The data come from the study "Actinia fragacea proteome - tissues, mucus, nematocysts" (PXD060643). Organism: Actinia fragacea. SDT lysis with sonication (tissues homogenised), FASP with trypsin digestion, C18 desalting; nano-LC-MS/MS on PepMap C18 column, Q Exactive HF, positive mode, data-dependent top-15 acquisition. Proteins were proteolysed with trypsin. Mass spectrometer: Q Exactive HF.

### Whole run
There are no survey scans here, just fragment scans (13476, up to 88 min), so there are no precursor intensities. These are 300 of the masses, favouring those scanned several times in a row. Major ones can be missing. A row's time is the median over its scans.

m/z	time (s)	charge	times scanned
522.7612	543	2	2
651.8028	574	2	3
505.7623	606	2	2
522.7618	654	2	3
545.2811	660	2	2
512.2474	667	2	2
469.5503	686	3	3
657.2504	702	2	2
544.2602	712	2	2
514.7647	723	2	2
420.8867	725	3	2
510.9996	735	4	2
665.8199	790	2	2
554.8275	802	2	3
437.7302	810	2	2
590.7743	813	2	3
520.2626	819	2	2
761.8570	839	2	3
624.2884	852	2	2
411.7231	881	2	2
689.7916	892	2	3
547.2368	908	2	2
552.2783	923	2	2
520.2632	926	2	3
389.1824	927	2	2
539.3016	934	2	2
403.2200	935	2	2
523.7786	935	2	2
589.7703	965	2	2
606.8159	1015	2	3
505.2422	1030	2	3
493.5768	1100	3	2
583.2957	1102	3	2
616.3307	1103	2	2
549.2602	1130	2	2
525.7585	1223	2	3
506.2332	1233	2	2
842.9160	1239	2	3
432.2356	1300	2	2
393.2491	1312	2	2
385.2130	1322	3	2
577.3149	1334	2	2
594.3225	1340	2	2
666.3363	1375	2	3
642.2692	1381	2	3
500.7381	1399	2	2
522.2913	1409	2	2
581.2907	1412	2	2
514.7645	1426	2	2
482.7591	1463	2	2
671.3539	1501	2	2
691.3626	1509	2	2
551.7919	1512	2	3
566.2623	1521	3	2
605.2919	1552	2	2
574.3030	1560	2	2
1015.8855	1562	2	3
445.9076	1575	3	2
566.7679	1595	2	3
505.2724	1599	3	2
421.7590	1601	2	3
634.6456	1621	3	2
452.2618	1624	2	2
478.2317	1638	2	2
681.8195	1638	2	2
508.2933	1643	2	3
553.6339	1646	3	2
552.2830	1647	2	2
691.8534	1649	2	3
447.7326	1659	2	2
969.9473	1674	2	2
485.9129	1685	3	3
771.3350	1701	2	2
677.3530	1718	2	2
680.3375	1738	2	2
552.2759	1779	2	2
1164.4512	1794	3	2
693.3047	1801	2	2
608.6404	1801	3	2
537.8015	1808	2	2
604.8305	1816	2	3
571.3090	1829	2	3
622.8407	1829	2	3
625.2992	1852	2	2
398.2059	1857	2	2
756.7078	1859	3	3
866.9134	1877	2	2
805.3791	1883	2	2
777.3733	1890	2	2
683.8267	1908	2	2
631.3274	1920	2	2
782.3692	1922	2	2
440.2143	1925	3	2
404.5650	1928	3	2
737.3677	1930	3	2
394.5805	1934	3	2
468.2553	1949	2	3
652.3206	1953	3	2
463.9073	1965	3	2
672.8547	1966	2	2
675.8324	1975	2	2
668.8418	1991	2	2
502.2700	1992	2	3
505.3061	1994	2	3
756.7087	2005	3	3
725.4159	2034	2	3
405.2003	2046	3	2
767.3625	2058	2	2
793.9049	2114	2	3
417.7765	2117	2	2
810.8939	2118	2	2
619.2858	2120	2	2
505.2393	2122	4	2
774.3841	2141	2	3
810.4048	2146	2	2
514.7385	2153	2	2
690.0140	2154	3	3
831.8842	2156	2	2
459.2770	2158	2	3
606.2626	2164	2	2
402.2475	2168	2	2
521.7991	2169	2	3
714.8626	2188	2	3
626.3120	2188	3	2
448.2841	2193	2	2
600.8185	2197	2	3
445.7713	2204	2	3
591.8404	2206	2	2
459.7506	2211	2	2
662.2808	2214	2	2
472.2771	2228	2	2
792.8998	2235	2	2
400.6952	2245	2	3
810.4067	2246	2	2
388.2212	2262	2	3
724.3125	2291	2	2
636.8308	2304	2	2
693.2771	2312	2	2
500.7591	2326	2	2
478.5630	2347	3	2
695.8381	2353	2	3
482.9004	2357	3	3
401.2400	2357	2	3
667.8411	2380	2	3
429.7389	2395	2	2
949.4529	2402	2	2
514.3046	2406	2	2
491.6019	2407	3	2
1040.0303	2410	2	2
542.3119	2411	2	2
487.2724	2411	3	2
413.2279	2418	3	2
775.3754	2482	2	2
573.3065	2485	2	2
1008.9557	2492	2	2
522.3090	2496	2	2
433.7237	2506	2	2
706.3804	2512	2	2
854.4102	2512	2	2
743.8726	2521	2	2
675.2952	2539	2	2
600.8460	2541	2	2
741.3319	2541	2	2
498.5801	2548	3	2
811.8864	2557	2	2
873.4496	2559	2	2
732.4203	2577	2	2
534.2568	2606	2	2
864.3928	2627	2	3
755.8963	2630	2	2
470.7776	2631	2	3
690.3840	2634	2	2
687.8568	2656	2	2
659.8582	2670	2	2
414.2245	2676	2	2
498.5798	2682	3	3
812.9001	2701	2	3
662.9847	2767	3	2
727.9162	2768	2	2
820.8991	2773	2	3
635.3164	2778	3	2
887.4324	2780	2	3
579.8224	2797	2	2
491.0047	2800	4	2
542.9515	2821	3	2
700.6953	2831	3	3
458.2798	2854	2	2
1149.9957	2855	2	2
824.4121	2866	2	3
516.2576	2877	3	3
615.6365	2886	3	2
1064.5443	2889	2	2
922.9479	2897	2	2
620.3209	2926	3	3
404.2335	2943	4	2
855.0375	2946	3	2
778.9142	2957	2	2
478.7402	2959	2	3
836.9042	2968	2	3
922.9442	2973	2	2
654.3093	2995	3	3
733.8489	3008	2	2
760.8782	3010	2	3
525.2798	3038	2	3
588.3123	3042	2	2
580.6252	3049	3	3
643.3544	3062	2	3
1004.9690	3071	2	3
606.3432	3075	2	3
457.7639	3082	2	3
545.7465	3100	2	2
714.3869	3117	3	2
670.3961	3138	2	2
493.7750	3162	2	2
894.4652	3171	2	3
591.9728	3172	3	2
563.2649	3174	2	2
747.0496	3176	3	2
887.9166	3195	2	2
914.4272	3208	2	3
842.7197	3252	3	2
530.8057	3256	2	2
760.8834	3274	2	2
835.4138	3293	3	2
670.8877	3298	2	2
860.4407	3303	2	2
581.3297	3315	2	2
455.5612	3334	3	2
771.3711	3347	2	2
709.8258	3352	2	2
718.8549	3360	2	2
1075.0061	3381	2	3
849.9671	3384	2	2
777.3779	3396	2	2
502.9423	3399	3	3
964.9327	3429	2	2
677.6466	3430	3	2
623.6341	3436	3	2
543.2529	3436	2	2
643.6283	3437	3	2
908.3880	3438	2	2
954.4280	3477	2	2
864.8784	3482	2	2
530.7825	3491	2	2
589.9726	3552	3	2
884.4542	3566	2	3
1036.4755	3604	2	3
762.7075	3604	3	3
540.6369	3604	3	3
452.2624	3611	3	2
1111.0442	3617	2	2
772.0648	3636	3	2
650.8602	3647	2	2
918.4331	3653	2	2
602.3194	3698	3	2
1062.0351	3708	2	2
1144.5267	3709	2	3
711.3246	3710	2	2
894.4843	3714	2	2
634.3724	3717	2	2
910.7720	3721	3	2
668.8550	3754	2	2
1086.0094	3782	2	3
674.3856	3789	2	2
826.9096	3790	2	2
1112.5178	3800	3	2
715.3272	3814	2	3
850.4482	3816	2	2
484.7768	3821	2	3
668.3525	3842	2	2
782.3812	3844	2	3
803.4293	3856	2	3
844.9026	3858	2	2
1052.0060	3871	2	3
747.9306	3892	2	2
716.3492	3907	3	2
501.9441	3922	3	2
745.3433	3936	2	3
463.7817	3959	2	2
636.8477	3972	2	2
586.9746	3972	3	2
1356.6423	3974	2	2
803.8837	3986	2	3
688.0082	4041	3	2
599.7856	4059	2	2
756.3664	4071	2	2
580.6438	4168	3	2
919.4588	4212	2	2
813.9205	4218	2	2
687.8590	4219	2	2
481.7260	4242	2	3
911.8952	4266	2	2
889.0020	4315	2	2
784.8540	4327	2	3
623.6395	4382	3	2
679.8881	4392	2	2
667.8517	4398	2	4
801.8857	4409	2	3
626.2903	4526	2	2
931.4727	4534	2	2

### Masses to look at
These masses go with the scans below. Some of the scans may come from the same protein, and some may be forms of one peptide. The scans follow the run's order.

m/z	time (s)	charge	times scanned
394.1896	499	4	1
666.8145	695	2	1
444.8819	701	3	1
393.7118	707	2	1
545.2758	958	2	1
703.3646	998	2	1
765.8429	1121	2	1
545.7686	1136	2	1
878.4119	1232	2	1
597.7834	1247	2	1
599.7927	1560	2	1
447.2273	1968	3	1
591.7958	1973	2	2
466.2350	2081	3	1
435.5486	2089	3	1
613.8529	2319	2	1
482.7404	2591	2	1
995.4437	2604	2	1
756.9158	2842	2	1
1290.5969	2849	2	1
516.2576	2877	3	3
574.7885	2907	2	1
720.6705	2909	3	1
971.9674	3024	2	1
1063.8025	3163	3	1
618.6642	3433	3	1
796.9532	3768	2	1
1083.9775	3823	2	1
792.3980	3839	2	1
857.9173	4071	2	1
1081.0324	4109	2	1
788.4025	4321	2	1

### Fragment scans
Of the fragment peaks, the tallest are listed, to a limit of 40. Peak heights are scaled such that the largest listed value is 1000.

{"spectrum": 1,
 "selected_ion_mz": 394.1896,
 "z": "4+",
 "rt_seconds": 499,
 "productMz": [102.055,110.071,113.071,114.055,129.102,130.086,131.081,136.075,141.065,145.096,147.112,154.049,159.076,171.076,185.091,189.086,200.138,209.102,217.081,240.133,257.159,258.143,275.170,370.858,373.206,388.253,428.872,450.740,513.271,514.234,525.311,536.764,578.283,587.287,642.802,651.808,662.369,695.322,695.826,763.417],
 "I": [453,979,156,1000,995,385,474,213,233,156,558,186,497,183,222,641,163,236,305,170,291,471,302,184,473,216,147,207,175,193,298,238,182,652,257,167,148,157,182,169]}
Proposed peptide: [+42.0106]-AASETGDHTHHIQK
Estimated confidence: confident, 99%
Fragment matches: 147.112 y1; 275.170 y2; 388.253 y3; 525.311 y4; 662.369 y5; 763.417 y6; 450.740 y7^2; 536.764 y9^2; 587.287 y10^2; 651.808 y11^2; 695.322 y12^2; 114.055 b1; 185.091 b2; 129.102 y1-H2O; 130.086 y1-NH3; 257.159 y2-H2O; 258.143 y2-NH3; 373.206 y6-H2O^2; 578.283 y10-H2O^2; 642.802 y11-H2O^2; 131.081 int. AS-CO; 141.065 int. AS-H2O; 159.076 int. AS; 189.086 int. SE-CO; 217.081 int. SE; 102.055 imm E; 110.071 imm H; 695.826 y12^2 M+1

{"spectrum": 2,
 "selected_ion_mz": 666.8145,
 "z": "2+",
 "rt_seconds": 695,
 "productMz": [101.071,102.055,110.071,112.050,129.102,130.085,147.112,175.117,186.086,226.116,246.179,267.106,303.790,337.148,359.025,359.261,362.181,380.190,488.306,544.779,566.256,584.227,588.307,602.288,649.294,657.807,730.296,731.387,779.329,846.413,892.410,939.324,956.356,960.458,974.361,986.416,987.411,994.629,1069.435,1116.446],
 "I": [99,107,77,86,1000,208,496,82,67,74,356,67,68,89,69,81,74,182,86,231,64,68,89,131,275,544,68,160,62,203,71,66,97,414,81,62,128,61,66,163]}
Proposed peptide: EDKNDNEELVK
Estimated confidence: confident, 99%
Fragment matches: 147.112 y1; 246.179 y2; 359.261 y3; 488.306 y4; 731.387 y6; 846.413 y7; 960.458 y8; 544.779 y9^2; 602.288 y10^2; 974.361 b8; 129.102 y1-H2O; 130.085 y1-NH3; 584.227 b5-H2O; 956.356 b8-H2O; 1069.435 b9-H2O; 102.055 a1; 657.807 p-H2O^2

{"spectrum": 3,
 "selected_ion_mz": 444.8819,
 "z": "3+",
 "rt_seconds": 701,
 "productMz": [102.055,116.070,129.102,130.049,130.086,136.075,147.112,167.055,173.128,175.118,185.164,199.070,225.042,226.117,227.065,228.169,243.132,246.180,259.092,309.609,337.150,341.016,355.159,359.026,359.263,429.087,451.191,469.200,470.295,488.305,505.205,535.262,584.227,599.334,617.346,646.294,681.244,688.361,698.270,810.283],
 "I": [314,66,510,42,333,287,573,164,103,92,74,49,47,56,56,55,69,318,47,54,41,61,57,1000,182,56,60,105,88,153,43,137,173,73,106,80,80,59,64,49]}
Same neutral mass as scan 2, in a different charge state and at about the same time. The peaks in common include scan 2's y1, y2, y3 and y4.
Proposed peptide: EDKNDNEELVK
Estimated confidence: confident, 99%
Fragment matches: 147.112 y1; 246.180 y2; 359.263 y3; 488.305 y4; 617.346 y5; 129.102 y1-H2O; 130.086 y1-NH3; 228.169 y2-H2O; 470.295 y4-H2O; 599.334 y5-H2O; 227.065 b2-H2O; 355.159 b3-H2O; 469.200 b4-H2O; 584.227 b5-H2O; 698.270 b6-H2O; 102.055 a1; 243.132 int. EL; 259.092 int. EE

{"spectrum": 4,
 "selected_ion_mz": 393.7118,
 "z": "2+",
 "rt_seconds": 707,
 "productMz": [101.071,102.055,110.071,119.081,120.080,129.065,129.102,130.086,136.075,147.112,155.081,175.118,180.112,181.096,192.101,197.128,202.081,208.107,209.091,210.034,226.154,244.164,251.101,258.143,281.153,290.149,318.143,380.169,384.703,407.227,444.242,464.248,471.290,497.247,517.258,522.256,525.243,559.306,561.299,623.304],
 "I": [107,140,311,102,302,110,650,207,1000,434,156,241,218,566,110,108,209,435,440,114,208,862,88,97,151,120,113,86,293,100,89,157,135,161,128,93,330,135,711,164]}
Proposed peptide: QPPGYPK
Estimated confidence: confident, 99%
Fragment matches: 147.112 y1; 244.164 y2; 407.227 y3; 464.248 y4; 561.299 y5; 281.153 y5^2; 129.102 y1-H2O; 130.086 y1-NH3; 226.154 y2-H2O; 208.107 b2-H2O; 209.091 b2-NH3; 525.243 b5-H2O; 101.071 a1; 384.703 p-H2O^2; 155.081 int. PG; 318.143 int. PGY; 136.075 imm Y

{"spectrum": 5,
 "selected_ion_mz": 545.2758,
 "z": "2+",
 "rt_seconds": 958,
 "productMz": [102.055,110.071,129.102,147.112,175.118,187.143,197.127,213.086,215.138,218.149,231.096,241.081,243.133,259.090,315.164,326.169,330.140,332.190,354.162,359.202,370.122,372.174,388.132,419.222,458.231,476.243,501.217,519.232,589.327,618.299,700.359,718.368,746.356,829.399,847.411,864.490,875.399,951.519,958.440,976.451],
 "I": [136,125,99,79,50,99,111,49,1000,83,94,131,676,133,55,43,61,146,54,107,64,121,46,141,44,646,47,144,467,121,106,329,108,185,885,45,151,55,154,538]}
Proposed peptide: IEEELGSNAK
Estimated confidence: confident, 99%
Fragment matches: 147.112 y1; 218.149 y2; 332.190 y3; 419.222 y4; 476.243 y5; 589.327 y6; 718.368 y7; 847.411 y8; 976.451 y9; 243.133 b2; 372.174 b3; 501.217 b4; 129.102 y1-H2O; 315.164 y3-NH3; 458.231 y5-H2O; 700.359 y7-H2O; 829.399 y8-H2O; 958.440 y9-H2O; 354.162 b3-H2O; 215.138 a2; 231.096 int. EE-CO; 241.081 int. EE-H2O; 259.090 int. EE; 330.140 int. GSNA; 370.122 int. EEE-H2O; 388.132 int. EEE; 102.055 imm E

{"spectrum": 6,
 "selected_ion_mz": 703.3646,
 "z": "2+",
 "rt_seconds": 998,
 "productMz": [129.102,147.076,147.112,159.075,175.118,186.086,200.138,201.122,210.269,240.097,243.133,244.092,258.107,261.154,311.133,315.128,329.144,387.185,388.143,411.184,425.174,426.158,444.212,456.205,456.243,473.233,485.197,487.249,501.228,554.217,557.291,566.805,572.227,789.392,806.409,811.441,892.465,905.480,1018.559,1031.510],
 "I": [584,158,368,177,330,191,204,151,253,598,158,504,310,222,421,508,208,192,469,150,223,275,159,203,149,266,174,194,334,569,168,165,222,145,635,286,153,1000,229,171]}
Proposed peptide: TGDNIVYRPENK
Estimated confidence: fairly confident, 90%
Fragment matches: 147.112 y1; 261.154 y2; 487.249 y4; 806.409 y6; 905.480 y7; 1018.559 y8; 566.805 y9^2; 159.075 b2; 388.143 b4; 501.228 b5; 129.102 y1-H2O; 789.392 y6-NH3; 473.233 a5

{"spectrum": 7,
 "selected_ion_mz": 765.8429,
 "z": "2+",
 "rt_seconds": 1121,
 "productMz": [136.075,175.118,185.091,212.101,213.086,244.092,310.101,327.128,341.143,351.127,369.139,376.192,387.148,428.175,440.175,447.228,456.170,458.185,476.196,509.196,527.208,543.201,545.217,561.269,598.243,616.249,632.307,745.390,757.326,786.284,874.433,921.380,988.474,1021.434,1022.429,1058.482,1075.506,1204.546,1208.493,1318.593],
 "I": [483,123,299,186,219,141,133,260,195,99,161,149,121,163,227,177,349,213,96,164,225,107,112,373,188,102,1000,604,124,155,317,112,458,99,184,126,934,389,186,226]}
Proposed peptide: DPNESNEIANANSR
Estimated confidence: confident, 99%
Fragment matches: 175.118 y1; 376.192 y3; 447.228 y4; 561.269 y5; 632.307 y6; 745.390 y7; 874.433 y8; 988.474 y9; 1075.506 y10; 1204.546 y11; 1318.593 y12; 213.086 b2; 327.128 b3; 456.170 b4; 543.201 b5; 786.284 b7; 1058.482 y10-NH3; 310.101 b3-NH3; 185.091 a2; 428.175 a4; 757.326 p-NH3^2; 212.101 int. PN; 244.092 int. NE; 341.143 int. PNE

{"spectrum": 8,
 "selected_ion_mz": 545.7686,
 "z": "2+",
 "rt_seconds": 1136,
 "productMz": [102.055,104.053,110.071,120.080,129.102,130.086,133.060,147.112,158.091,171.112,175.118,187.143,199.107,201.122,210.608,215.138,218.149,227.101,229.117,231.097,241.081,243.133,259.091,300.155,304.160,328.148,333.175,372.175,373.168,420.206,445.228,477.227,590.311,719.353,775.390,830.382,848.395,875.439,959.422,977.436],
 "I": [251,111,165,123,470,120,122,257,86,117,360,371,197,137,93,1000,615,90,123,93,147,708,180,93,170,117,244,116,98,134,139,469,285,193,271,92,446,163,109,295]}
Against scan 5, the neutral mass is about 0.99 Da heavier. The peaks in common include that scan's b2, b3, y1 and y2. Shifted by that mass: scan 5's y3 to 333.175, y4 to 420.206, y5 to 477.227, y6 to 590.311, y7 to 719.353.
Proposed peptide: IEEELGSN[+0.9840]AK
Estimated confidence: confident, 99%
Fragment matches: 147.112 y1; 218.149 y2; 333.175 y3; 420.206 y4; 477.227 y5; 590.311 y6; 719.353 y7; 848.395 y8; 977.436 y9; 243.133 b2; 372.175 b3; 129.102 y1-H2O; 130.086 y1-NH3; 201.122 y2-NH3; 830.382 y8-H2O; 959.422 y9-H2O; 215.138 a2; 171.112 int. LG; 231.097 int. EE-CO; 241.081 int. EE-H2O; 259.091 int. EE; 300.155 int. ELG; 373.168 int. LGSN[+0.9840]; 102.055 imm E

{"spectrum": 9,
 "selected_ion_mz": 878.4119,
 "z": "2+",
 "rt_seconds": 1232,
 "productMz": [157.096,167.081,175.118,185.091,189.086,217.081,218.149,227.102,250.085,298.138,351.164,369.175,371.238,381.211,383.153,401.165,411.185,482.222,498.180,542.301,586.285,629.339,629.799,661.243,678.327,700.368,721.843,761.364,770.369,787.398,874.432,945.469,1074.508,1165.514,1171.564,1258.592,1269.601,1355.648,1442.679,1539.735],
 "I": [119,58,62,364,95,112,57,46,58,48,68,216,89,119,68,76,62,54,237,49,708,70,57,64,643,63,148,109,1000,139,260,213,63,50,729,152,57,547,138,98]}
Proposed peptide: SEPSASPEPSSASGNPVR
Estimated confidence: confident, 99%
Fragment matches: 175.118 y1; 371.238 y3; 542.301 y5; 629.339 y6; 700.368 y7; 787.398 y8; 874.432 y9; 1355.648 y14; 678.327 y14^2; 1442.679 y15; 721.843 y15^2; 1539.735 y16; 770.369 y16^2; 217.081 b2; 401.165 b4; 761.364 y16-H2O^2; 383.153 b4-H2O; 189.086 a2; 157.096 int. PS-CO; 167.081 int. PS-H2O; 185.091 int. PS; 227.102 int. EP; 411.185 int. SPEP

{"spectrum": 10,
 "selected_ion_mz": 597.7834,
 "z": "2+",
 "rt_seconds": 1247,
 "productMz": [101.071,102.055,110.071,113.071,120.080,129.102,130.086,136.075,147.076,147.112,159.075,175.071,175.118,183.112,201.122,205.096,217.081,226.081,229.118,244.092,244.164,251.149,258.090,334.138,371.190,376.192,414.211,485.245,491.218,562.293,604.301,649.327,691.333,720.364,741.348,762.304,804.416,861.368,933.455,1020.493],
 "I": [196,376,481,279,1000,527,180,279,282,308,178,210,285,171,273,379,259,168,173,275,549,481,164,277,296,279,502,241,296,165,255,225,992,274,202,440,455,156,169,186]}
Proposed peptide: SSSELSIDSNR
Estimated confidence: confident, 99%
Fragment matches: 175.118 y1; 376.192 y3; 491.218 y4; 604.301 y5; 691.333 y6; 804.416 y7; 933.455 y8; 1020.493 y9; 175.071 b2; 244.092 b3-H2O; 147.076 a2; 102.055 imm E

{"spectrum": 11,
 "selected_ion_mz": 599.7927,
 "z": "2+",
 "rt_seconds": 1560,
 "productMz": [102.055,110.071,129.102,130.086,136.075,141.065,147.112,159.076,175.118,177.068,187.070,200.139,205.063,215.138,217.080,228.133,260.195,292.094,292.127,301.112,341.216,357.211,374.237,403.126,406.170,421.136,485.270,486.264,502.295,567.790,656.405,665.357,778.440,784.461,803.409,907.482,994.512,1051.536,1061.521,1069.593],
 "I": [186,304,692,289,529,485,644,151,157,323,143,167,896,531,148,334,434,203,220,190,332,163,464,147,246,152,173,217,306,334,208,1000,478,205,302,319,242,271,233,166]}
Proposed peptide: M[+15.9949]GSEIYQNLK
Estimated confidence: confident, 99%
Fragment matches: 147.112 y1; 260.195 y2; 374.237 y3; 502.295 y4; 665.357 y5; 778.440 y6; 907.482 y7; 994.512 y8; 1051.536 y9; 205.063 b2; 292.094 b3; 421.136 b4; 129.102 y1-H2O; 130.086 y1-NH3; 357.211 y3-NH3; 485.270 y4-NH3; 141.065 b2-CH4SO; 403.126 b4-H2O; 177.068 a2; 567.790 p-CH4SO^2; 200.139 int. NL-CO; 217.080 int. SE; 228.133 int. NL; 292.127 int. YQ; 406.170 int. YQN; 102.055 imm E; 136.075 imm Y

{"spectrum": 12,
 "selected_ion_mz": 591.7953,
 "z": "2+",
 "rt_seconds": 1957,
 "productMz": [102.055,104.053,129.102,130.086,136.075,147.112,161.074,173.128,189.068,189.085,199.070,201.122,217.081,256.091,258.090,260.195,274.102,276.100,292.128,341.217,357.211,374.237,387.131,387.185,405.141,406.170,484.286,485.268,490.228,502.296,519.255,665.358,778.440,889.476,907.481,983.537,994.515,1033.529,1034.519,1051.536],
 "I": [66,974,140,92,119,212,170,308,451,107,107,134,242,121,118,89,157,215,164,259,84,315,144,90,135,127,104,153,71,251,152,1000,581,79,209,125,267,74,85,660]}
Compared with scan 11, the neutral mass is about 15.99 Da lighter. The peaks in common include scan 11's y2, y3, y4, y5, y6, y7, y8 and y9. Shifted by that mass: scan 11's b2 to 189.068, b3 to 276.100, b4 to 405.141.
Proposed peptide: MGSEIYQNLK
Estimated confidence: confident, 99%
Fragment matches: 147.112 y1; 260.195 y2; 374.237 y3; 502.296 y4; 665.358 y5; 778.440 y6; 907.481 y7; 994.515 y8; 1051.536 y9; 189.068 b2; 276.100 b3; 405.141 b4; 129.102 y1-H2O; 130.086 y1-NH3; 357.211 y3-NH3; 484.286 y4-H2O; 485.268 y4-NH3; 889.476 y7-H2O; 1033.529 y9-H2O; 258.090 b3-H2O; 387.131 b4-H2O; 161.074 a2; 189.085 int. SE-CO; 199.070 int. SE-H2O; 217.081 int. SE; 256.091 int. GSE-H2O; 274.102 int. GSE; 292.128 int. YQ; 387.185 int. GSEI; 406.170 int. YQN; 519.255 int. IYQN; 102.055 imm E; 104.053 imm M; 136.075 imm Y

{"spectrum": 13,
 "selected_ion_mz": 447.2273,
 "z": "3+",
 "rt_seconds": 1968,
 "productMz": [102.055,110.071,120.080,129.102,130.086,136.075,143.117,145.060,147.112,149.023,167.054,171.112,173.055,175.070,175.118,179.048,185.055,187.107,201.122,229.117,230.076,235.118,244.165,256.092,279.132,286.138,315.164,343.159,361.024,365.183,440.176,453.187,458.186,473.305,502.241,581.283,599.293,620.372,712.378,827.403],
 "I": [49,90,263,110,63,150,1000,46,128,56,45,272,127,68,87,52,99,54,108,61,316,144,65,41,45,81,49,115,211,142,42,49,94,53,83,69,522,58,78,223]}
Proposed peptide: AVDGGLDIPHSMK
Estimated confidence: confident, 99%
Fragment matches: 147.112 y1; 365.183 y3; 502.241 y4; 599.293 y5; 712.378 y6; 827.403 y7; 171.112 b2; 286.138 b3; 343.159 b4; 129.102 y1-H2O; 130.086 y1-NH3; 581.283 y5-H2O; 143.117 a2; 315.164 a4; 145.060 int. DG-CO; 173.055 int. DG; 201.122 int. LD-CO; 229.117 int. LD; 230.076 int. DGG; 235.118 int. PH; 453.187 int. PHSM; 110.071 imm H

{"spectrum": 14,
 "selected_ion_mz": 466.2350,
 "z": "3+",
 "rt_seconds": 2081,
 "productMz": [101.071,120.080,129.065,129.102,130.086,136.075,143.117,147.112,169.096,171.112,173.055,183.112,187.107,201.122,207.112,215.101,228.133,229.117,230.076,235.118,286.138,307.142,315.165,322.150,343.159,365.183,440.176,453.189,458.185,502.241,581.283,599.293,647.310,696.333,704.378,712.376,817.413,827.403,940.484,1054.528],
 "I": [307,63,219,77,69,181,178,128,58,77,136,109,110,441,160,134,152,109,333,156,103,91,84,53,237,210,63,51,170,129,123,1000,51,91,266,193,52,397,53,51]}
Against scan 13, this peptide measures about 57.02 Da heavier. The peaks in common include that scan's y1, y3, y4, y5, y6 and y7. Moved by the same mass: that scan's b2 to 228.133 (b3 here), b3 to 343.159 (b4 here).
Proposed peptide: GAVDGGLDIPHSMK
Estimated confidence: confident, 99%
Fragment matches: 147.112 y1; 365.183 y3; 502.241 y4; 599.293 y5; 712.376 y6; 827.403 y7; 940.484 y8; 1054.528 y10; 129.065 b2; 228.133 b3; 343.159 b4; 129.102 y1-H2O; 130.086 y1-NH3; 581.283 y5-H2O; 101.071 a2; 315.165 a4; 143.117 int. AV-CO; 171.112 int. AV; 173.055 int. DG; 187.107 int. VD-CO; 201.122 int. LD-CO; 215.101 int. VD; 229.117 int. LD; 230.076 int. DGG; 235.118 int. PH; 286.138 int. AVD; 322.150 int. PHS; 453.189 int. PHSM

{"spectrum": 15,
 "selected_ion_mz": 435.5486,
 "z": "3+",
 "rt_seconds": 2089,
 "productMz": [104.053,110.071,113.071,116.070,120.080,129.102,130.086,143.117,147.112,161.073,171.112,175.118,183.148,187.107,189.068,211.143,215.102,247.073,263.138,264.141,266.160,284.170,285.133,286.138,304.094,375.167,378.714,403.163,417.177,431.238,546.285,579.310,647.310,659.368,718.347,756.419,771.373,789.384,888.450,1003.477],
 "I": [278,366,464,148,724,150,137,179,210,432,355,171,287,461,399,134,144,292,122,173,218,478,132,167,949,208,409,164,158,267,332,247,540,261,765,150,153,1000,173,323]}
Proposed peptide: IGMDVAASEFHK
Estimated confidence: confident, 99%
Fragment matches: 147.112 y1; 284.170 y2; 431.238 y3; 647.310 y5; 718.347 y6; 789.384 y7; 888.450 y8; 1003.477 y9; 171.112 b2; 417.177 b4; 129.102 y1-H2O; 130.086 y1-NH3; 266.160 y2-H2O; 771.373 y7-H2O; 143.117 a2; 161.073 int. GM-CO; 187.107 int. DV-CO; 189.068 int. GM; 215.102 int. DV; 247.073 int. MD; 285.133 int. FH; 286.138 int. DVA; 304.094 int. GMD; 403.163 int. GMDV; 104.053 imm M; 110.071 imm H; 120.080 imm F

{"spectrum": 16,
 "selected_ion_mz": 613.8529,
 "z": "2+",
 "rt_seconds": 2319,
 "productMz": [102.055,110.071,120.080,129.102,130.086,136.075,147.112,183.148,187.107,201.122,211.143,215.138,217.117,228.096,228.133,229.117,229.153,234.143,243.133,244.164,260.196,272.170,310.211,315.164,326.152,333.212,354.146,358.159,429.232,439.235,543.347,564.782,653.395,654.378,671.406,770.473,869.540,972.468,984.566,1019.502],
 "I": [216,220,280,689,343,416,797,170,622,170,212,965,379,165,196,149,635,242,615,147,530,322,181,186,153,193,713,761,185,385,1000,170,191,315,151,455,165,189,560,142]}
Proposed peptide: LEDVVQPIVSK
Estimated confidence: confident, 99%
Fragment matches: 147.112 y1; 234.143 y2; 333.212 y3; 543.347 y5; 671.406 y6; 770.473 y7; 869.540 y8; 984.566 y9; 243.133 b2; 358.159 b3; 129.102 y1-H2O; 130.086 y1-NH3; 217.117 y2-NH3; 653.395 y6-H2O; 654.378 y6-NH3; 215.138 a2; 183.148 int. PI-CO; 187.107 int. VS; 211.143 int. PI; 228.133 int. VQ; 310.211 int. PIV; 102.055 imm E

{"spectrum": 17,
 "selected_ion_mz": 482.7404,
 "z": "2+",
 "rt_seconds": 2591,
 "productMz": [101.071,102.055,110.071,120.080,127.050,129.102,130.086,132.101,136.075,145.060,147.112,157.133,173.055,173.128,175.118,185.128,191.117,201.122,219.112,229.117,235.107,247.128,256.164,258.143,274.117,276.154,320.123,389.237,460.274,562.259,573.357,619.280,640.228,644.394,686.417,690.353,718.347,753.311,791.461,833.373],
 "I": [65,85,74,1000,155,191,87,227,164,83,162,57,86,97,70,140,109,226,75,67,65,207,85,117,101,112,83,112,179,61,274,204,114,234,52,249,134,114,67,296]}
Proposed peptide: ERFEGVDI
Estimated confidence: fairly confident, 95%
Fragment matches: 132.101 y1; 247.128 y2; 562.259 b4; 619.280 b5; 718.347 b6; 833.373 b7; 229.117 y2-H2O; 102.055 a1; 690.353 a6; 120.080 imm F

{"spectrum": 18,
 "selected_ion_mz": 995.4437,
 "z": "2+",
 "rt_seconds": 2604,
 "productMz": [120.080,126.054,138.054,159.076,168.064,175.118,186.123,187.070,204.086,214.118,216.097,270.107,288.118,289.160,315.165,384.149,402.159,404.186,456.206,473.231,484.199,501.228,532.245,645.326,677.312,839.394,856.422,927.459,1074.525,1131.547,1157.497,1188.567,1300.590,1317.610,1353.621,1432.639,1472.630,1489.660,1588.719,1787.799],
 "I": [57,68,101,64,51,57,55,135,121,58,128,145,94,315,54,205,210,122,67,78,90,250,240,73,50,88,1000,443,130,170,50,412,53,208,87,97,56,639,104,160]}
Proposed peptide: DATNVGDEGGFAPNIQDNR
Estimated confidence: confident, 99%
Fragment matches: 175.118 y1; 289.160 y2; 404.186 y3; 532.245 y4; 645.326 y5; 856.422 y7; 927.459 y8; 1074.525 y9; 1131.547 y10; 1188.567 y11; 1317.610 y12; 1432.639 y13; 1489.660 y14; 1588.719 y15; 187.070 b2; 288.118 b3; 402.159 b4; 501.228 b5; 839.394 y7-NH3; 1300.590 y12-NH3; 1472.630 y14-NH3; 270.107 b3-H2O; 384.149 b4-H2O; 484.199 b5-NH3; 159.076 a2; 473.231 a5; 186.123 int. NV-CO; 214.118 int. NV; 216.097 int. TN; 315.165 int. TNV; 120.080 imm F

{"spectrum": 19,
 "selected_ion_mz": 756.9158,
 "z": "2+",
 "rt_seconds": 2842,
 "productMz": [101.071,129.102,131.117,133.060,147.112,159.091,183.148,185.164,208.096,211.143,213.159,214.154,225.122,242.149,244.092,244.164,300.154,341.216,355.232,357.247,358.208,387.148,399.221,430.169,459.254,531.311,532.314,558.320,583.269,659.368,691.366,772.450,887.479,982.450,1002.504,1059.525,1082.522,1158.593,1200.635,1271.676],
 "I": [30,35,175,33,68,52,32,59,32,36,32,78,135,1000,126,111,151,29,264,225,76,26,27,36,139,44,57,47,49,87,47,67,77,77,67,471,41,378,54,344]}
Proposed peptide: IQIVGDDLTVTNPK
Estimated confidence: confident, 99%
Fragment matches: 147.112 y1; 244.164 y2; 358.208 y3; 459.254 y4; 558.320 y5; 659.368 y6; 772.450 y7; 887.479 y8; 1002.504 y9; 1059.525 y10; 1158.593 y11; 1271.676 y12; 242.149 b2; 355.232 b3; 129.102 y1-H2O; 691.366 y13-H2O^2; 225.122 b2-NH3; 214.154 a2; 185.164 int. IV-CO; 213.159 int. IV; 341.216 int. QIV; 387.148 int. VGDD; 101.071 imm Q

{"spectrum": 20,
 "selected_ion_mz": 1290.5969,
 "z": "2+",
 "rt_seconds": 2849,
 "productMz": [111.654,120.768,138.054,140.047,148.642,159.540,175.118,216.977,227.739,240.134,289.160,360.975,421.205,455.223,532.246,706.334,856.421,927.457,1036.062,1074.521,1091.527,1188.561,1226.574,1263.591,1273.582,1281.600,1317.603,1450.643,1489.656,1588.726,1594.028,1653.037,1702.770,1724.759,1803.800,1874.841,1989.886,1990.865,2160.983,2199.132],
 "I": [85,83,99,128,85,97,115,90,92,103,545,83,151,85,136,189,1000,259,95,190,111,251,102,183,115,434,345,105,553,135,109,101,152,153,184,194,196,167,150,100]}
Against scan 18, this peptide measures about 590.31 Da heavier. Recurring here: scan 18's y4, y7, y8, y9, y11, y12, y14 and y15. Moved by the same mass: that scan's b5 to 1091.527 (b10 here).
Proposed peptide: EKYGIDATNVGDEGGFAPNIQDNR
Estimated confidence: confident, 99%
Fragment matches: 175.118 y1; 289.160 y2; 532.246 y4; 856.421 y7; 927.457 y8; 1074.521 y9; 1188.561 y11; 1317.603 y12; 1489.656 y14; 1588.726 y15; 1702.770 y16; 1803.800 y17; 1874.841 y18; 1989.886 y19; 421.205 b3; 706.334 b6; 1091.527 b10; 1263.591 b12; 1724.759 b17; 240.134 b2-H2O; 1281.600 p-H2O^2

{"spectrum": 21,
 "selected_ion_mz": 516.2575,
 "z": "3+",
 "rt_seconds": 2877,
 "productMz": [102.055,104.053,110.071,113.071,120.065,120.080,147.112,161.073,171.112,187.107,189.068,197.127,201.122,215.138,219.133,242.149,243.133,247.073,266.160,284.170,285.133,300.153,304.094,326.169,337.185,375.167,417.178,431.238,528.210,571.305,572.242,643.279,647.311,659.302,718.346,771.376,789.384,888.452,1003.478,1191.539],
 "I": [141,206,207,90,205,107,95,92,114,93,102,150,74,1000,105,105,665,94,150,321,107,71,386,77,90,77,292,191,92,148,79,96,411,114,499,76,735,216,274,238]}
Compared with scan 15, this peptide measures about 242.13 Da heavier. Shared peaks include that scan's y1, y2, y3, y5, y6, y7, y8 and y9. Shifted by that mass: scan 15's b4 to 659.302 (b6 here).
Proposed peptide: IEIGMDVAASEFHK
Estimated confidence: confident, 99%
Fragment matches: 147.112 y1; 284.170 y2; 431.238 y3; 647.311 y5; 718.346 y6; 789.384 y7; 888.452 y8; 1003.478 y9; 1191.539 y11; 243.133 b2; 659.302 b6; 266.160 y2-H2O; 771.376 y7-H2O; 215.138 a2; 161.073 int. GM-CO; 171.112 int. IG; 189.068 int. GM; 242.149 int. VAA; 247.073 int. MD; 285.133 int. FH; 300.153 int. EIG; 304.094 int. GMD; 417.178 int. IGMD; 102.055 imm E; 104.053 imm M; 110.071 imm H; 120.080 imm F

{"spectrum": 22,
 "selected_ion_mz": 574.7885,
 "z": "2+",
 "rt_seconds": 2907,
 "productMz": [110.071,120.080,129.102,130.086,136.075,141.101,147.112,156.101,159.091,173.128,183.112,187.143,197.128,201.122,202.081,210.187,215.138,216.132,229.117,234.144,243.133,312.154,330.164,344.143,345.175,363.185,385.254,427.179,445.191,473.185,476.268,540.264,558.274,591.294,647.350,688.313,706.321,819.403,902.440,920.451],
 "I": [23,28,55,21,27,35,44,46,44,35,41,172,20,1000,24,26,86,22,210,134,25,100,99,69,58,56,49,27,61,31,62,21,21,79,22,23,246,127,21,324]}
Proposed peptide: DITLDDLESK
Estimated confidence: confident, 99%
Fragment matches: 147.112 y1; 234.144 y2; 363.185 y3; 476.268 y4; 591.294 y5; 706.321 y6; 819.403 y7; 920.451 y8; 229.117 b2; 330.164 b3; 558.274 b5; 129.102 y1-H2O; 130.086 y1-NH3; 216.132 y2-H2O; 345.175 y3-H2O; 688.313 y6-H2O; 902.440 y8-H2O; 312.154 b3-H2O; 540.264 b5-H2O; 201.122 a2; 187.143 int. IT-CO; 197.128 int. IT-H2O; 215.138 int. IT; 243.133 int. LE; 344.143 int. LDD; 445.191 int. TLDD; 473.185 int. DDLE

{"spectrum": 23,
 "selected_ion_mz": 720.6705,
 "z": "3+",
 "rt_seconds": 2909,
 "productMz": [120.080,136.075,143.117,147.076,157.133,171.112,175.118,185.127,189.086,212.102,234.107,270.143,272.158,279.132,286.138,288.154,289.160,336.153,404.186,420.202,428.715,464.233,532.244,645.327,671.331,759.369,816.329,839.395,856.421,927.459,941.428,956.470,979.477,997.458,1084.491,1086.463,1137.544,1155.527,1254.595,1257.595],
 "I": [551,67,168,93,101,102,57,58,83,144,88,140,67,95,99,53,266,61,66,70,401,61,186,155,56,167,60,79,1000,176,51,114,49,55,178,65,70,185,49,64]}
Against scan 18, the neutral mass is about 170.12 Da heavier. Shared peaks include scan 18's y1, y2, y3, y4, y5, y7 and y8. Shifted by that mass: scan 18's b5 to 671.331 (b7 here).
Proposed peptide: GIDATNVGDEGGFAPNIQDNR
Estimated confidence: confident, 99%
Fragment matches: 175.118 y1; 289.160 y2; 404.186 y3; 532.244 y4; 645.327 y5; 759.369 y6; 856.421 y7; 428.715 y7^2; 927.459 y8; 464.233 y8^2; 171.112 b2; 286.138 b3; 671.331 b7; 1086.463 b12; 839.395 y7-NH3; 420.202 y7-NH3^2; 143.117 a2; 212.102 int. PN; 120.080 imm F

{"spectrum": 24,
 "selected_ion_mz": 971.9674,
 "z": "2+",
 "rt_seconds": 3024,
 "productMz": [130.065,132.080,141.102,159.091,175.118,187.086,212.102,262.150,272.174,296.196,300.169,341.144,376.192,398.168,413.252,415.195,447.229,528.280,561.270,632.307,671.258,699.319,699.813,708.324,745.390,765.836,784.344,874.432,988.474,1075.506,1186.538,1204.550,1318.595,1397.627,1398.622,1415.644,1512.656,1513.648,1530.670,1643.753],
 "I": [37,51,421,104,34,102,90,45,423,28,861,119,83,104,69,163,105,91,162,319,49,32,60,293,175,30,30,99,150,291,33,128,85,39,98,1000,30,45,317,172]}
Relative to scan 7, the neutral mass is about 412.25 Da heavier. Recurring here: scan 7's y5, y6, y7, y8, y9, y10, y11 and y12.
Proposed peptide: IWLDPNESNEIANANSR
Estimated confidence: confident, 99%
Fragment matches: 175.118 y1; 262.150 y2; 376.192 y3; 447.229 y4; 561.270 y5; 632.307 y6; 745.390 y7; 874.432 y8; 988.474 y9; 1075.506 y10; 1204.550 y11; 1318.595 y12; 1415.644 y13; 708.324 y13^2; 1530.670 y14; 765.836 y14^2; 1643.753 y15; 300.169 b2; 413.252 b3; 528.280 b4; 1186.538 y11-H2O; 1397.627 y13-H2O; 1398.622 y13-NH3; 699.319 y13-H2O^2; 699.813 y13-NH3^2; 1512.656 y14-H2O; 1513.648 y14-NH3; 272.174 a2; 212.102 int. PN; 341.144 int. PNE; 415.195 int. WLD; 671.258 int. PNESNE; 159.091 imm W

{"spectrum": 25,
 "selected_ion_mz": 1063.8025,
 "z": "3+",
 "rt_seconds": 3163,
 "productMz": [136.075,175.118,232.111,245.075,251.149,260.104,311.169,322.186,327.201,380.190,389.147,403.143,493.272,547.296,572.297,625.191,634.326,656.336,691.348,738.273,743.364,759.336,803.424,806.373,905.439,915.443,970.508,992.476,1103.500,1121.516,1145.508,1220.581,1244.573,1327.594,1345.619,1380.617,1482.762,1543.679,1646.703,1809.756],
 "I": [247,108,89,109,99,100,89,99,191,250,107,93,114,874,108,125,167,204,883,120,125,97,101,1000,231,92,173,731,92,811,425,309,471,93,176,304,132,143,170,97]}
Proposed peptide: LHEIYSGSEEVTGDEYC[+57.0215]VESVDGSPGAFR
Estimated confidence: confident, 99%
Fragment matches: 175.118 y1; 322.186 y2; 547.296 y5; 634.326 y6; 691.348 y7; 806.373 y8; 905.439 y9; 992.476 y10; 1121.516 y11; 1220.581 y12; 1380.617 y13; 1543.679 y14; 251.149 b2; 380.190 b3; 493.272 b4; 656.336 b5; 743.364 b6; 1145.508 b10; 1244.573 b11; 1345.619 b12; 759.336 b14^2; 1646.703 b15; 1809.756 b16; 1103.500 y11-H2O; 1327.594 b12-H2O; 232.111 int. C[+57.0215]V-CO; 245.075 int. DE; 260.104 int. C[+57.0215]V; 389.147 int. C[+57.0215]VE; 403.143 int. GSEE; 136.075 imm Y

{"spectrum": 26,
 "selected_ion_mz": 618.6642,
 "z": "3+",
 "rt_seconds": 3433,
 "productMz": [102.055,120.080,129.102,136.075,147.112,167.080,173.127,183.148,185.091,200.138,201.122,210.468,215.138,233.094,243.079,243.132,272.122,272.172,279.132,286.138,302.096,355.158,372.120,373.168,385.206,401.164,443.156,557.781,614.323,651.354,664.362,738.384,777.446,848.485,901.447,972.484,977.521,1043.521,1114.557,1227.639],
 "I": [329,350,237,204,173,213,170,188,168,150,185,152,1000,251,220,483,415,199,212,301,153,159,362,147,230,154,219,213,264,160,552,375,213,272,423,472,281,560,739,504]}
Proposed peptide: IEGDVILAAAYSHELPR
Estimated confidence: confident, 99%
Fragment matches: 272.172 y2; 651.354 y5; 738.384 y6; 901.447 y7; 972.484 y8; 1043.521 y9; 1114.557 y10; 557.781 y10^2; 1227.639 y11; 614.323 y11^2; 243.132 b2; 215.138 a2; 272.122 int. GDV; 302.096 int. EGD; 385.206 int. GDVI; 401.164 int. EGDV; 102.055 imm E; 136.075 imm Y

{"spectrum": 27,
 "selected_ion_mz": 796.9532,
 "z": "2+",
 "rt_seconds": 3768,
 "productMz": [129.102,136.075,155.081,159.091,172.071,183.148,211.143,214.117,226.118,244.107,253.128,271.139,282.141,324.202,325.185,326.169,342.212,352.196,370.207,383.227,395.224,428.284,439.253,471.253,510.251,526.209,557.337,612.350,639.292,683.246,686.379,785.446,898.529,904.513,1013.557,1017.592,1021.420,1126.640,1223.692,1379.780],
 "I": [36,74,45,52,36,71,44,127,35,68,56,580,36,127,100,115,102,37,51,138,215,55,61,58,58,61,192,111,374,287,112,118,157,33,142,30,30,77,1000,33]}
Proposed peptide: VNGVPLDLVEPATLR
Estimated confidence: confident, 99%
Fragment matches: 557.337 y5; 686.379 y6; 785.446 y7; 898.529 y8; 1013.557 y9; 1126.640 y10; 1223.692 y11; 612.350 y11^2; 1379.780 y13; 214.117 b2; 271.139 b3; 370.207 b4; 253.128 b3-H2O; 352.196 b4-H2O; 342.212 a4; 172.071 int. NG; 183.148 int. PL-CO; 211.143 int. PL; 326.169 int. PLD; 383.227 int. PATL; 439.253 int. PLDL

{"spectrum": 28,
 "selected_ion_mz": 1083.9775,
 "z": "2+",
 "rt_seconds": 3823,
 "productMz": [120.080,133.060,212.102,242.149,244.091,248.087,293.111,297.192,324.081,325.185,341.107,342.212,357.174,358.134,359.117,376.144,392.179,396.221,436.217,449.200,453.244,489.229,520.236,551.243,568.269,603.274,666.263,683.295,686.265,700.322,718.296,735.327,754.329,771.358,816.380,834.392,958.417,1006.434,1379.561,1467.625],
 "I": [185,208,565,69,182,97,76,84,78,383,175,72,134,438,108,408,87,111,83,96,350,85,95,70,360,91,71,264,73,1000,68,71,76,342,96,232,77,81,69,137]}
Proposed peptide: YGIDATNVGDEGGFAPNIQDN
Estimated confidence: confident, 99%
Fragment matches: 133.060 y1; 248.087 y2; 376.144 y3; 489.229 y4; 603.274 y5; 700.322 y6; 771.358 y7; 449.200 b4; 520.236 b5; 735.327 b7; 834.392 b8; 1006.434 b10; 1467.625 b15; 358.134 y3-H2O; 359.117 y3-NH3; 683.295 y6-NH3; 754.329 y7-NH3; 958.417 y9-NH3; 718.296 b7-NH3; 816.380 b8-H2O; 1379.561 b14-NH3; 212.102 int. PN; 242.149 int. IQ; 244.091 int. QD; 325.185 int. PNI; 357.174 int. IQD; 396.221 int. APNI; 453.244 int. PNIQ; 568.269 int. PNIQD; 120.080 imm F

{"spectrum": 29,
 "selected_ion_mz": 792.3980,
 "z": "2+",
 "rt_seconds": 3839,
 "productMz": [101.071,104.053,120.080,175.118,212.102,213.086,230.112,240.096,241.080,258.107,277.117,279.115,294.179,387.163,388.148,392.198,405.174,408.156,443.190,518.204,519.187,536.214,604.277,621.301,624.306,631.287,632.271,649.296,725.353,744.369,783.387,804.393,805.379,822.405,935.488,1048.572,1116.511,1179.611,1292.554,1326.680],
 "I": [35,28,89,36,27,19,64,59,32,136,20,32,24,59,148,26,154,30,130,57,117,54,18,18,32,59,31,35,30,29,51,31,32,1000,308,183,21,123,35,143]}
Proposed peptide: QEFMLLPTGASSFR
Estimated confidence: confident, 99%
Fragment matches: 175.118 y1; 624.306 y6; 725.353 y7; 822.405 y8; 935.488 y9; 1048.572 y10; 1179.611 y11; 1326.680 y12; 258.107 b2; 405.174 b3; 536.214 b4; 649.296 b5; 804.393 y8-H2O; 805.379 y8-NH3; 240.096 b2-H2O; 241.080 b2-NH3; 387.163 b3-H2O; 388.148 b3-NH3; 518.204 b4-H2O; 519.187 b4-NH3; 631.287 b5-H2O; 632.271 b5-NH3; 744.369 b6-H2O; 101.071 a1; 230.112 a2; 621.301 a5; 783.387 p-H2O^2; 277.117 int. EF; 279.115 int. FM; 392.198 int. FML; 408.156 int. EFM; 104.053 imm M; 120.080 imm F

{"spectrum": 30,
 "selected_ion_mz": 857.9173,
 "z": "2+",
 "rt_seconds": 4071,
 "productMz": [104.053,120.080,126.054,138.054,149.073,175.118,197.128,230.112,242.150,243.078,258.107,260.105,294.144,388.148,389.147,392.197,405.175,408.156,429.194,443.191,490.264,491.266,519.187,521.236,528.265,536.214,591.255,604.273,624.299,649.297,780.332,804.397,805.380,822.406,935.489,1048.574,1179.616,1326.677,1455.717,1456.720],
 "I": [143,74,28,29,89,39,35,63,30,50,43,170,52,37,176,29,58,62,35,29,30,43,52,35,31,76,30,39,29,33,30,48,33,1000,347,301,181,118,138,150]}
Relative to scan 29, the neutral mass is about 131.04 Da heavier. Recurring here: that scan's y1, y6, y8, y9, y10, y11 and y12. Moved by the same mass: that scan's b2 to 389.147 (b3 here), b3 to 536.214 (b4 here), b5 to 780.332 (b6 here).
Proposed peptide: MQEFMLLPTGASSFR
Estimated confidence: confident, 99%
Fragment matches: 175.118 y1; 624.299 y6; 822.406 y8; 935.489 y9; 1048.574 y10; 1179.616 y11; 1326.677 y12; 1455.717 y13; 260.105 b2; 389.147 b3; 536.214 b4; 780.332 b6; 804.397 y8-H2O; 805.380 y8-NH3; 243.078 b2-NH3; 519.187 b4-NH3; 230.112 int. TGA; 258.107 int. QE; 392.197 int. FML; 405.175 int. QEF; 408.156 int. EFM; 521.236 int. EFML; 104.053 imm M; 120.080 imm F; 1456.720 y13 M+1

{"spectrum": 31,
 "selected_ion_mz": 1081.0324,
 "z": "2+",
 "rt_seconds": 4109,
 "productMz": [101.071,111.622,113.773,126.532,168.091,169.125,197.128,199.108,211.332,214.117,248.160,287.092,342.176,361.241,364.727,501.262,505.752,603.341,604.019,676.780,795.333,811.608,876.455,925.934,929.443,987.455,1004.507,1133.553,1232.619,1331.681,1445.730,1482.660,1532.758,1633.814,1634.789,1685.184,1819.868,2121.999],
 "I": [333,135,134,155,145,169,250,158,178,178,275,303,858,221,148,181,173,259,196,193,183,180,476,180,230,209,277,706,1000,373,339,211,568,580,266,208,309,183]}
Proposed peptide: VNQWTSNVVEQC[+57.0215]LNQLTK
Estimated confidence: fairly confident, 90%
Fragment matches: 248.160 y2; 361.241 y3; 603.341 y5; 876.455 y7; 1004.507 y8; 1133.553 y9; 1232.619 y10; 1331.681 y11; 1445.730 y12; 1532.758 y13; 1633.814 y14; 1819.868 y15; 214.117 b2; 342.176 b3; 929.443 b8; 101.071 imm Q

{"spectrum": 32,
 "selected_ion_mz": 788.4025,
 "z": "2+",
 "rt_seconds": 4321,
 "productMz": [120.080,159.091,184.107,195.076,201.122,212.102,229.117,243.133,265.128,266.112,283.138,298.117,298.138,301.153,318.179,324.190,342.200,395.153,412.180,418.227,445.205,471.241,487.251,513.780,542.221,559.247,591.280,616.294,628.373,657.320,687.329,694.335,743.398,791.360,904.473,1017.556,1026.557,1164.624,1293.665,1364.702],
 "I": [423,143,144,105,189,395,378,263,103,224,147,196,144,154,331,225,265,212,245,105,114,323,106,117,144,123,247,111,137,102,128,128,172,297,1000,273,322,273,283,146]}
Proposed peptide: NPAEFLPLFEEAAK
Estimated confidence: confident, 99%
Fragment matches: 418.227 y4; 694.335 y6; 904.473 y8; 1017.556 y9; 1164.624 y10; 1293.665 y11; 1364.702 y12; 212.102 b2; 283.138 b3; 412.180 b4; 559.247 b5; 201.122 y2-NH3; 195.076 b2-NH3; 265.128 b3-H2O; 266.112 b3-NH3; 395.153 b4-NH3; 542.221 b5-NH3; 184.107 a2; 298.138 int. PAE; 445.205 int. PAEF; 487.251 int. EFLP; 616.294 int. PLFEE; 687.329 int. PLFEEA; 120.080 imm F

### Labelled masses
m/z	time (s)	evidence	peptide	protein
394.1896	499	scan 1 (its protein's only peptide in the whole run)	[+42.0106]-AASETGDHTHHIQK	Adenosylhomocysteinase (A0A6P8H9S9) (rests on one peptide)
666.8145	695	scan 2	EDKNDNEELVK	Vesicle-associated membrane protein-associated protein B-like (A0A6P8HL52)
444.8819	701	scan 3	EDKNDNEELVK	Vesicle-associated membrane protein-associated protein B-like (A0A6P8HL52)
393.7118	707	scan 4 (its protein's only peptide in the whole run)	QPPGYPK	DAZ-associated protein 2 (A0A6P8I780) (rests on one peptide)
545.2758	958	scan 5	IEEELGSNAK	Enolase (A0A6P8I1G4)
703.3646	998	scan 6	TGDNIVYRPENK	Endoplasmic reticulum resident protein 44-like (A0A6P8IZQ9)
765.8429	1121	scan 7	DPNESNEIANANSR	Ribosomal protein L19 (A0A6P8HJW1)
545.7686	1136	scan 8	IEEELGSN[+0.9840]AK	Enolase (A0A6P8I1G4)
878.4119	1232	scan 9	SEPSASPEPSSASGNPVR	Vesicle-associated membrane protein-associated protein B-like (A0A6P8HL52)
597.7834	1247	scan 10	SSSELSIDSNR	Dystrobrevin beta-like (A0A6P8HMI6)
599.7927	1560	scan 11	M[+15.9949]GSEIYQNLK	Enolase (A0A6P8I1G4)
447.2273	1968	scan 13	AVDGGLDIPHSMK	Large ribosomal subunit protein uL18 (A0A6P8IBE7)
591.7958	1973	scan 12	MGSEIYQNLK	Enolase (A0A6P8I1G4)
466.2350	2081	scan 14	GAVDGGLDIPHSMK	Large ribosomal subunit protein uL18 (A0A6P8IBE7)
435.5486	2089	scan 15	IGMDVAASEFHK	Enolase (A0A6P8I1G4)
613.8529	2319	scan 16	LEDVVQPIVSK	Endoplasmic reticulum chaperone BIP (A0A6P8IAZ2)
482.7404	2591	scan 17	ERFEGVDI	Small ribosomal subunit protein uS9 (A0A6P8J007)
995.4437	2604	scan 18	DATNVGDEGGFAPNIQDNR	Enolase (A0A6P8I1G4)
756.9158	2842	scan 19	IQIVGDDLTVTNPK	Enolase (A0A6P8I1G4)
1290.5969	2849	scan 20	EKYGIDATNVGDEGGFAPNIQDNR	Enolase (A0A6P8I1G4)
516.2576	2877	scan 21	IEIGMDVAASEFHK	Enolase (A0A6P8I1G4)
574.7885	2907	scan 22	DITLDDLESK	NADH dehydrogenase [ubiquinone] 1 alpha subcomplex subunit 8 (A0A6P8HVU3)
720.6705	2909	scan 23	GIDATNVGDEGGFAPNIQDNR	Enolase (A0A6P8I1G4)
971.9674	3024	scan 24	IWLDPNESNEIANANSR	Ribosomal protein L19 (A0A6P8HJW1)
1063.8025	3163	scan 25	LHEIYSGSEEVTGDEYC[+57.0215]VESVDGSPGAFR	Large ribosomal subunit protein uL18 (A0A6P8IBE7)
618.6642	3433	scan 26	IEGDVILAAAYSHELPR	Large ribosomal subunit protein uL18 (A0A6P8IBE7)
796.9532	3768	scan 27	VNGVPLDLVEPATLR	Small ribosomal subunit protein uS9 (A0A6P8J007)
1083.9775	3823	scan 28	YGIDATNVGDEGGFAPNIQDN	Enolase (A0A6P8I1G4)
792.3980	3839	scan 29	QEFMLLPTGASSFR	Enolase (A0A6P8I1G4)
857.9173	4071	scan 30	MQEFMLLPTGASSFR	Enolase (A0A6P8I1G4)
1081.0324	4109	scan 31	VNQWTSNVVEQC[+57.0215]LNQLTK	Dynein light chain Tctex-type 1 (A0A6P8HRM8)
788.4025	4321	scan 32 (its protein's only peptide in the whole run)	NPAEFLPLFEEAAK	DNA replication licensing factor MCM5 (A0A6P8H3U6) (rests on one peptide)

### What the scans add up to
- Scans 2, 3 and 9: 2 peptides of Vesicle-associated membrane protein-associated protein B-like (LOC116292475, A0A6P8HL52, Actinia tenebrosa). These scans cover residues 156-173 and 200-210 of its 276 residues.
- Scans 5, 8, 11, 12, 15, 18, 19, 20, 21, 23, 28, 29 and 30: 11 peptides of Enolase (LOC116297526, A0A6P8I1G4, Actinia tenebrosa). These scans cover residues 211-225, 230-239, 244-267, 286-299, 360-373 and 460-469 of its 480 residues.
- Scans 7 and 24: 2 peptides of Ribosomal protein L19 (LOC116290129, A0A6P8HJW1, Actinia tenebrosa). These scans cover residues 22-38 of its 197 residues.
- Scans 13, 14, 25 and 26: 4 peptides of Large ribosomal subunit protein uL18 (LOC116297925, A0A6P8IBE7, Actinia tenebrosa). These scans cover residues 69-85, 115-143 and 165-178 of its 296 residues.
- Scans 17 and 27: 2 peptides of Small ribosomal subunit protein uS9 (LOC116306822, A0A6P8J007, Actinia tenebrosa). These scans cover residues 48-62 and 75-82 of its 160 residues.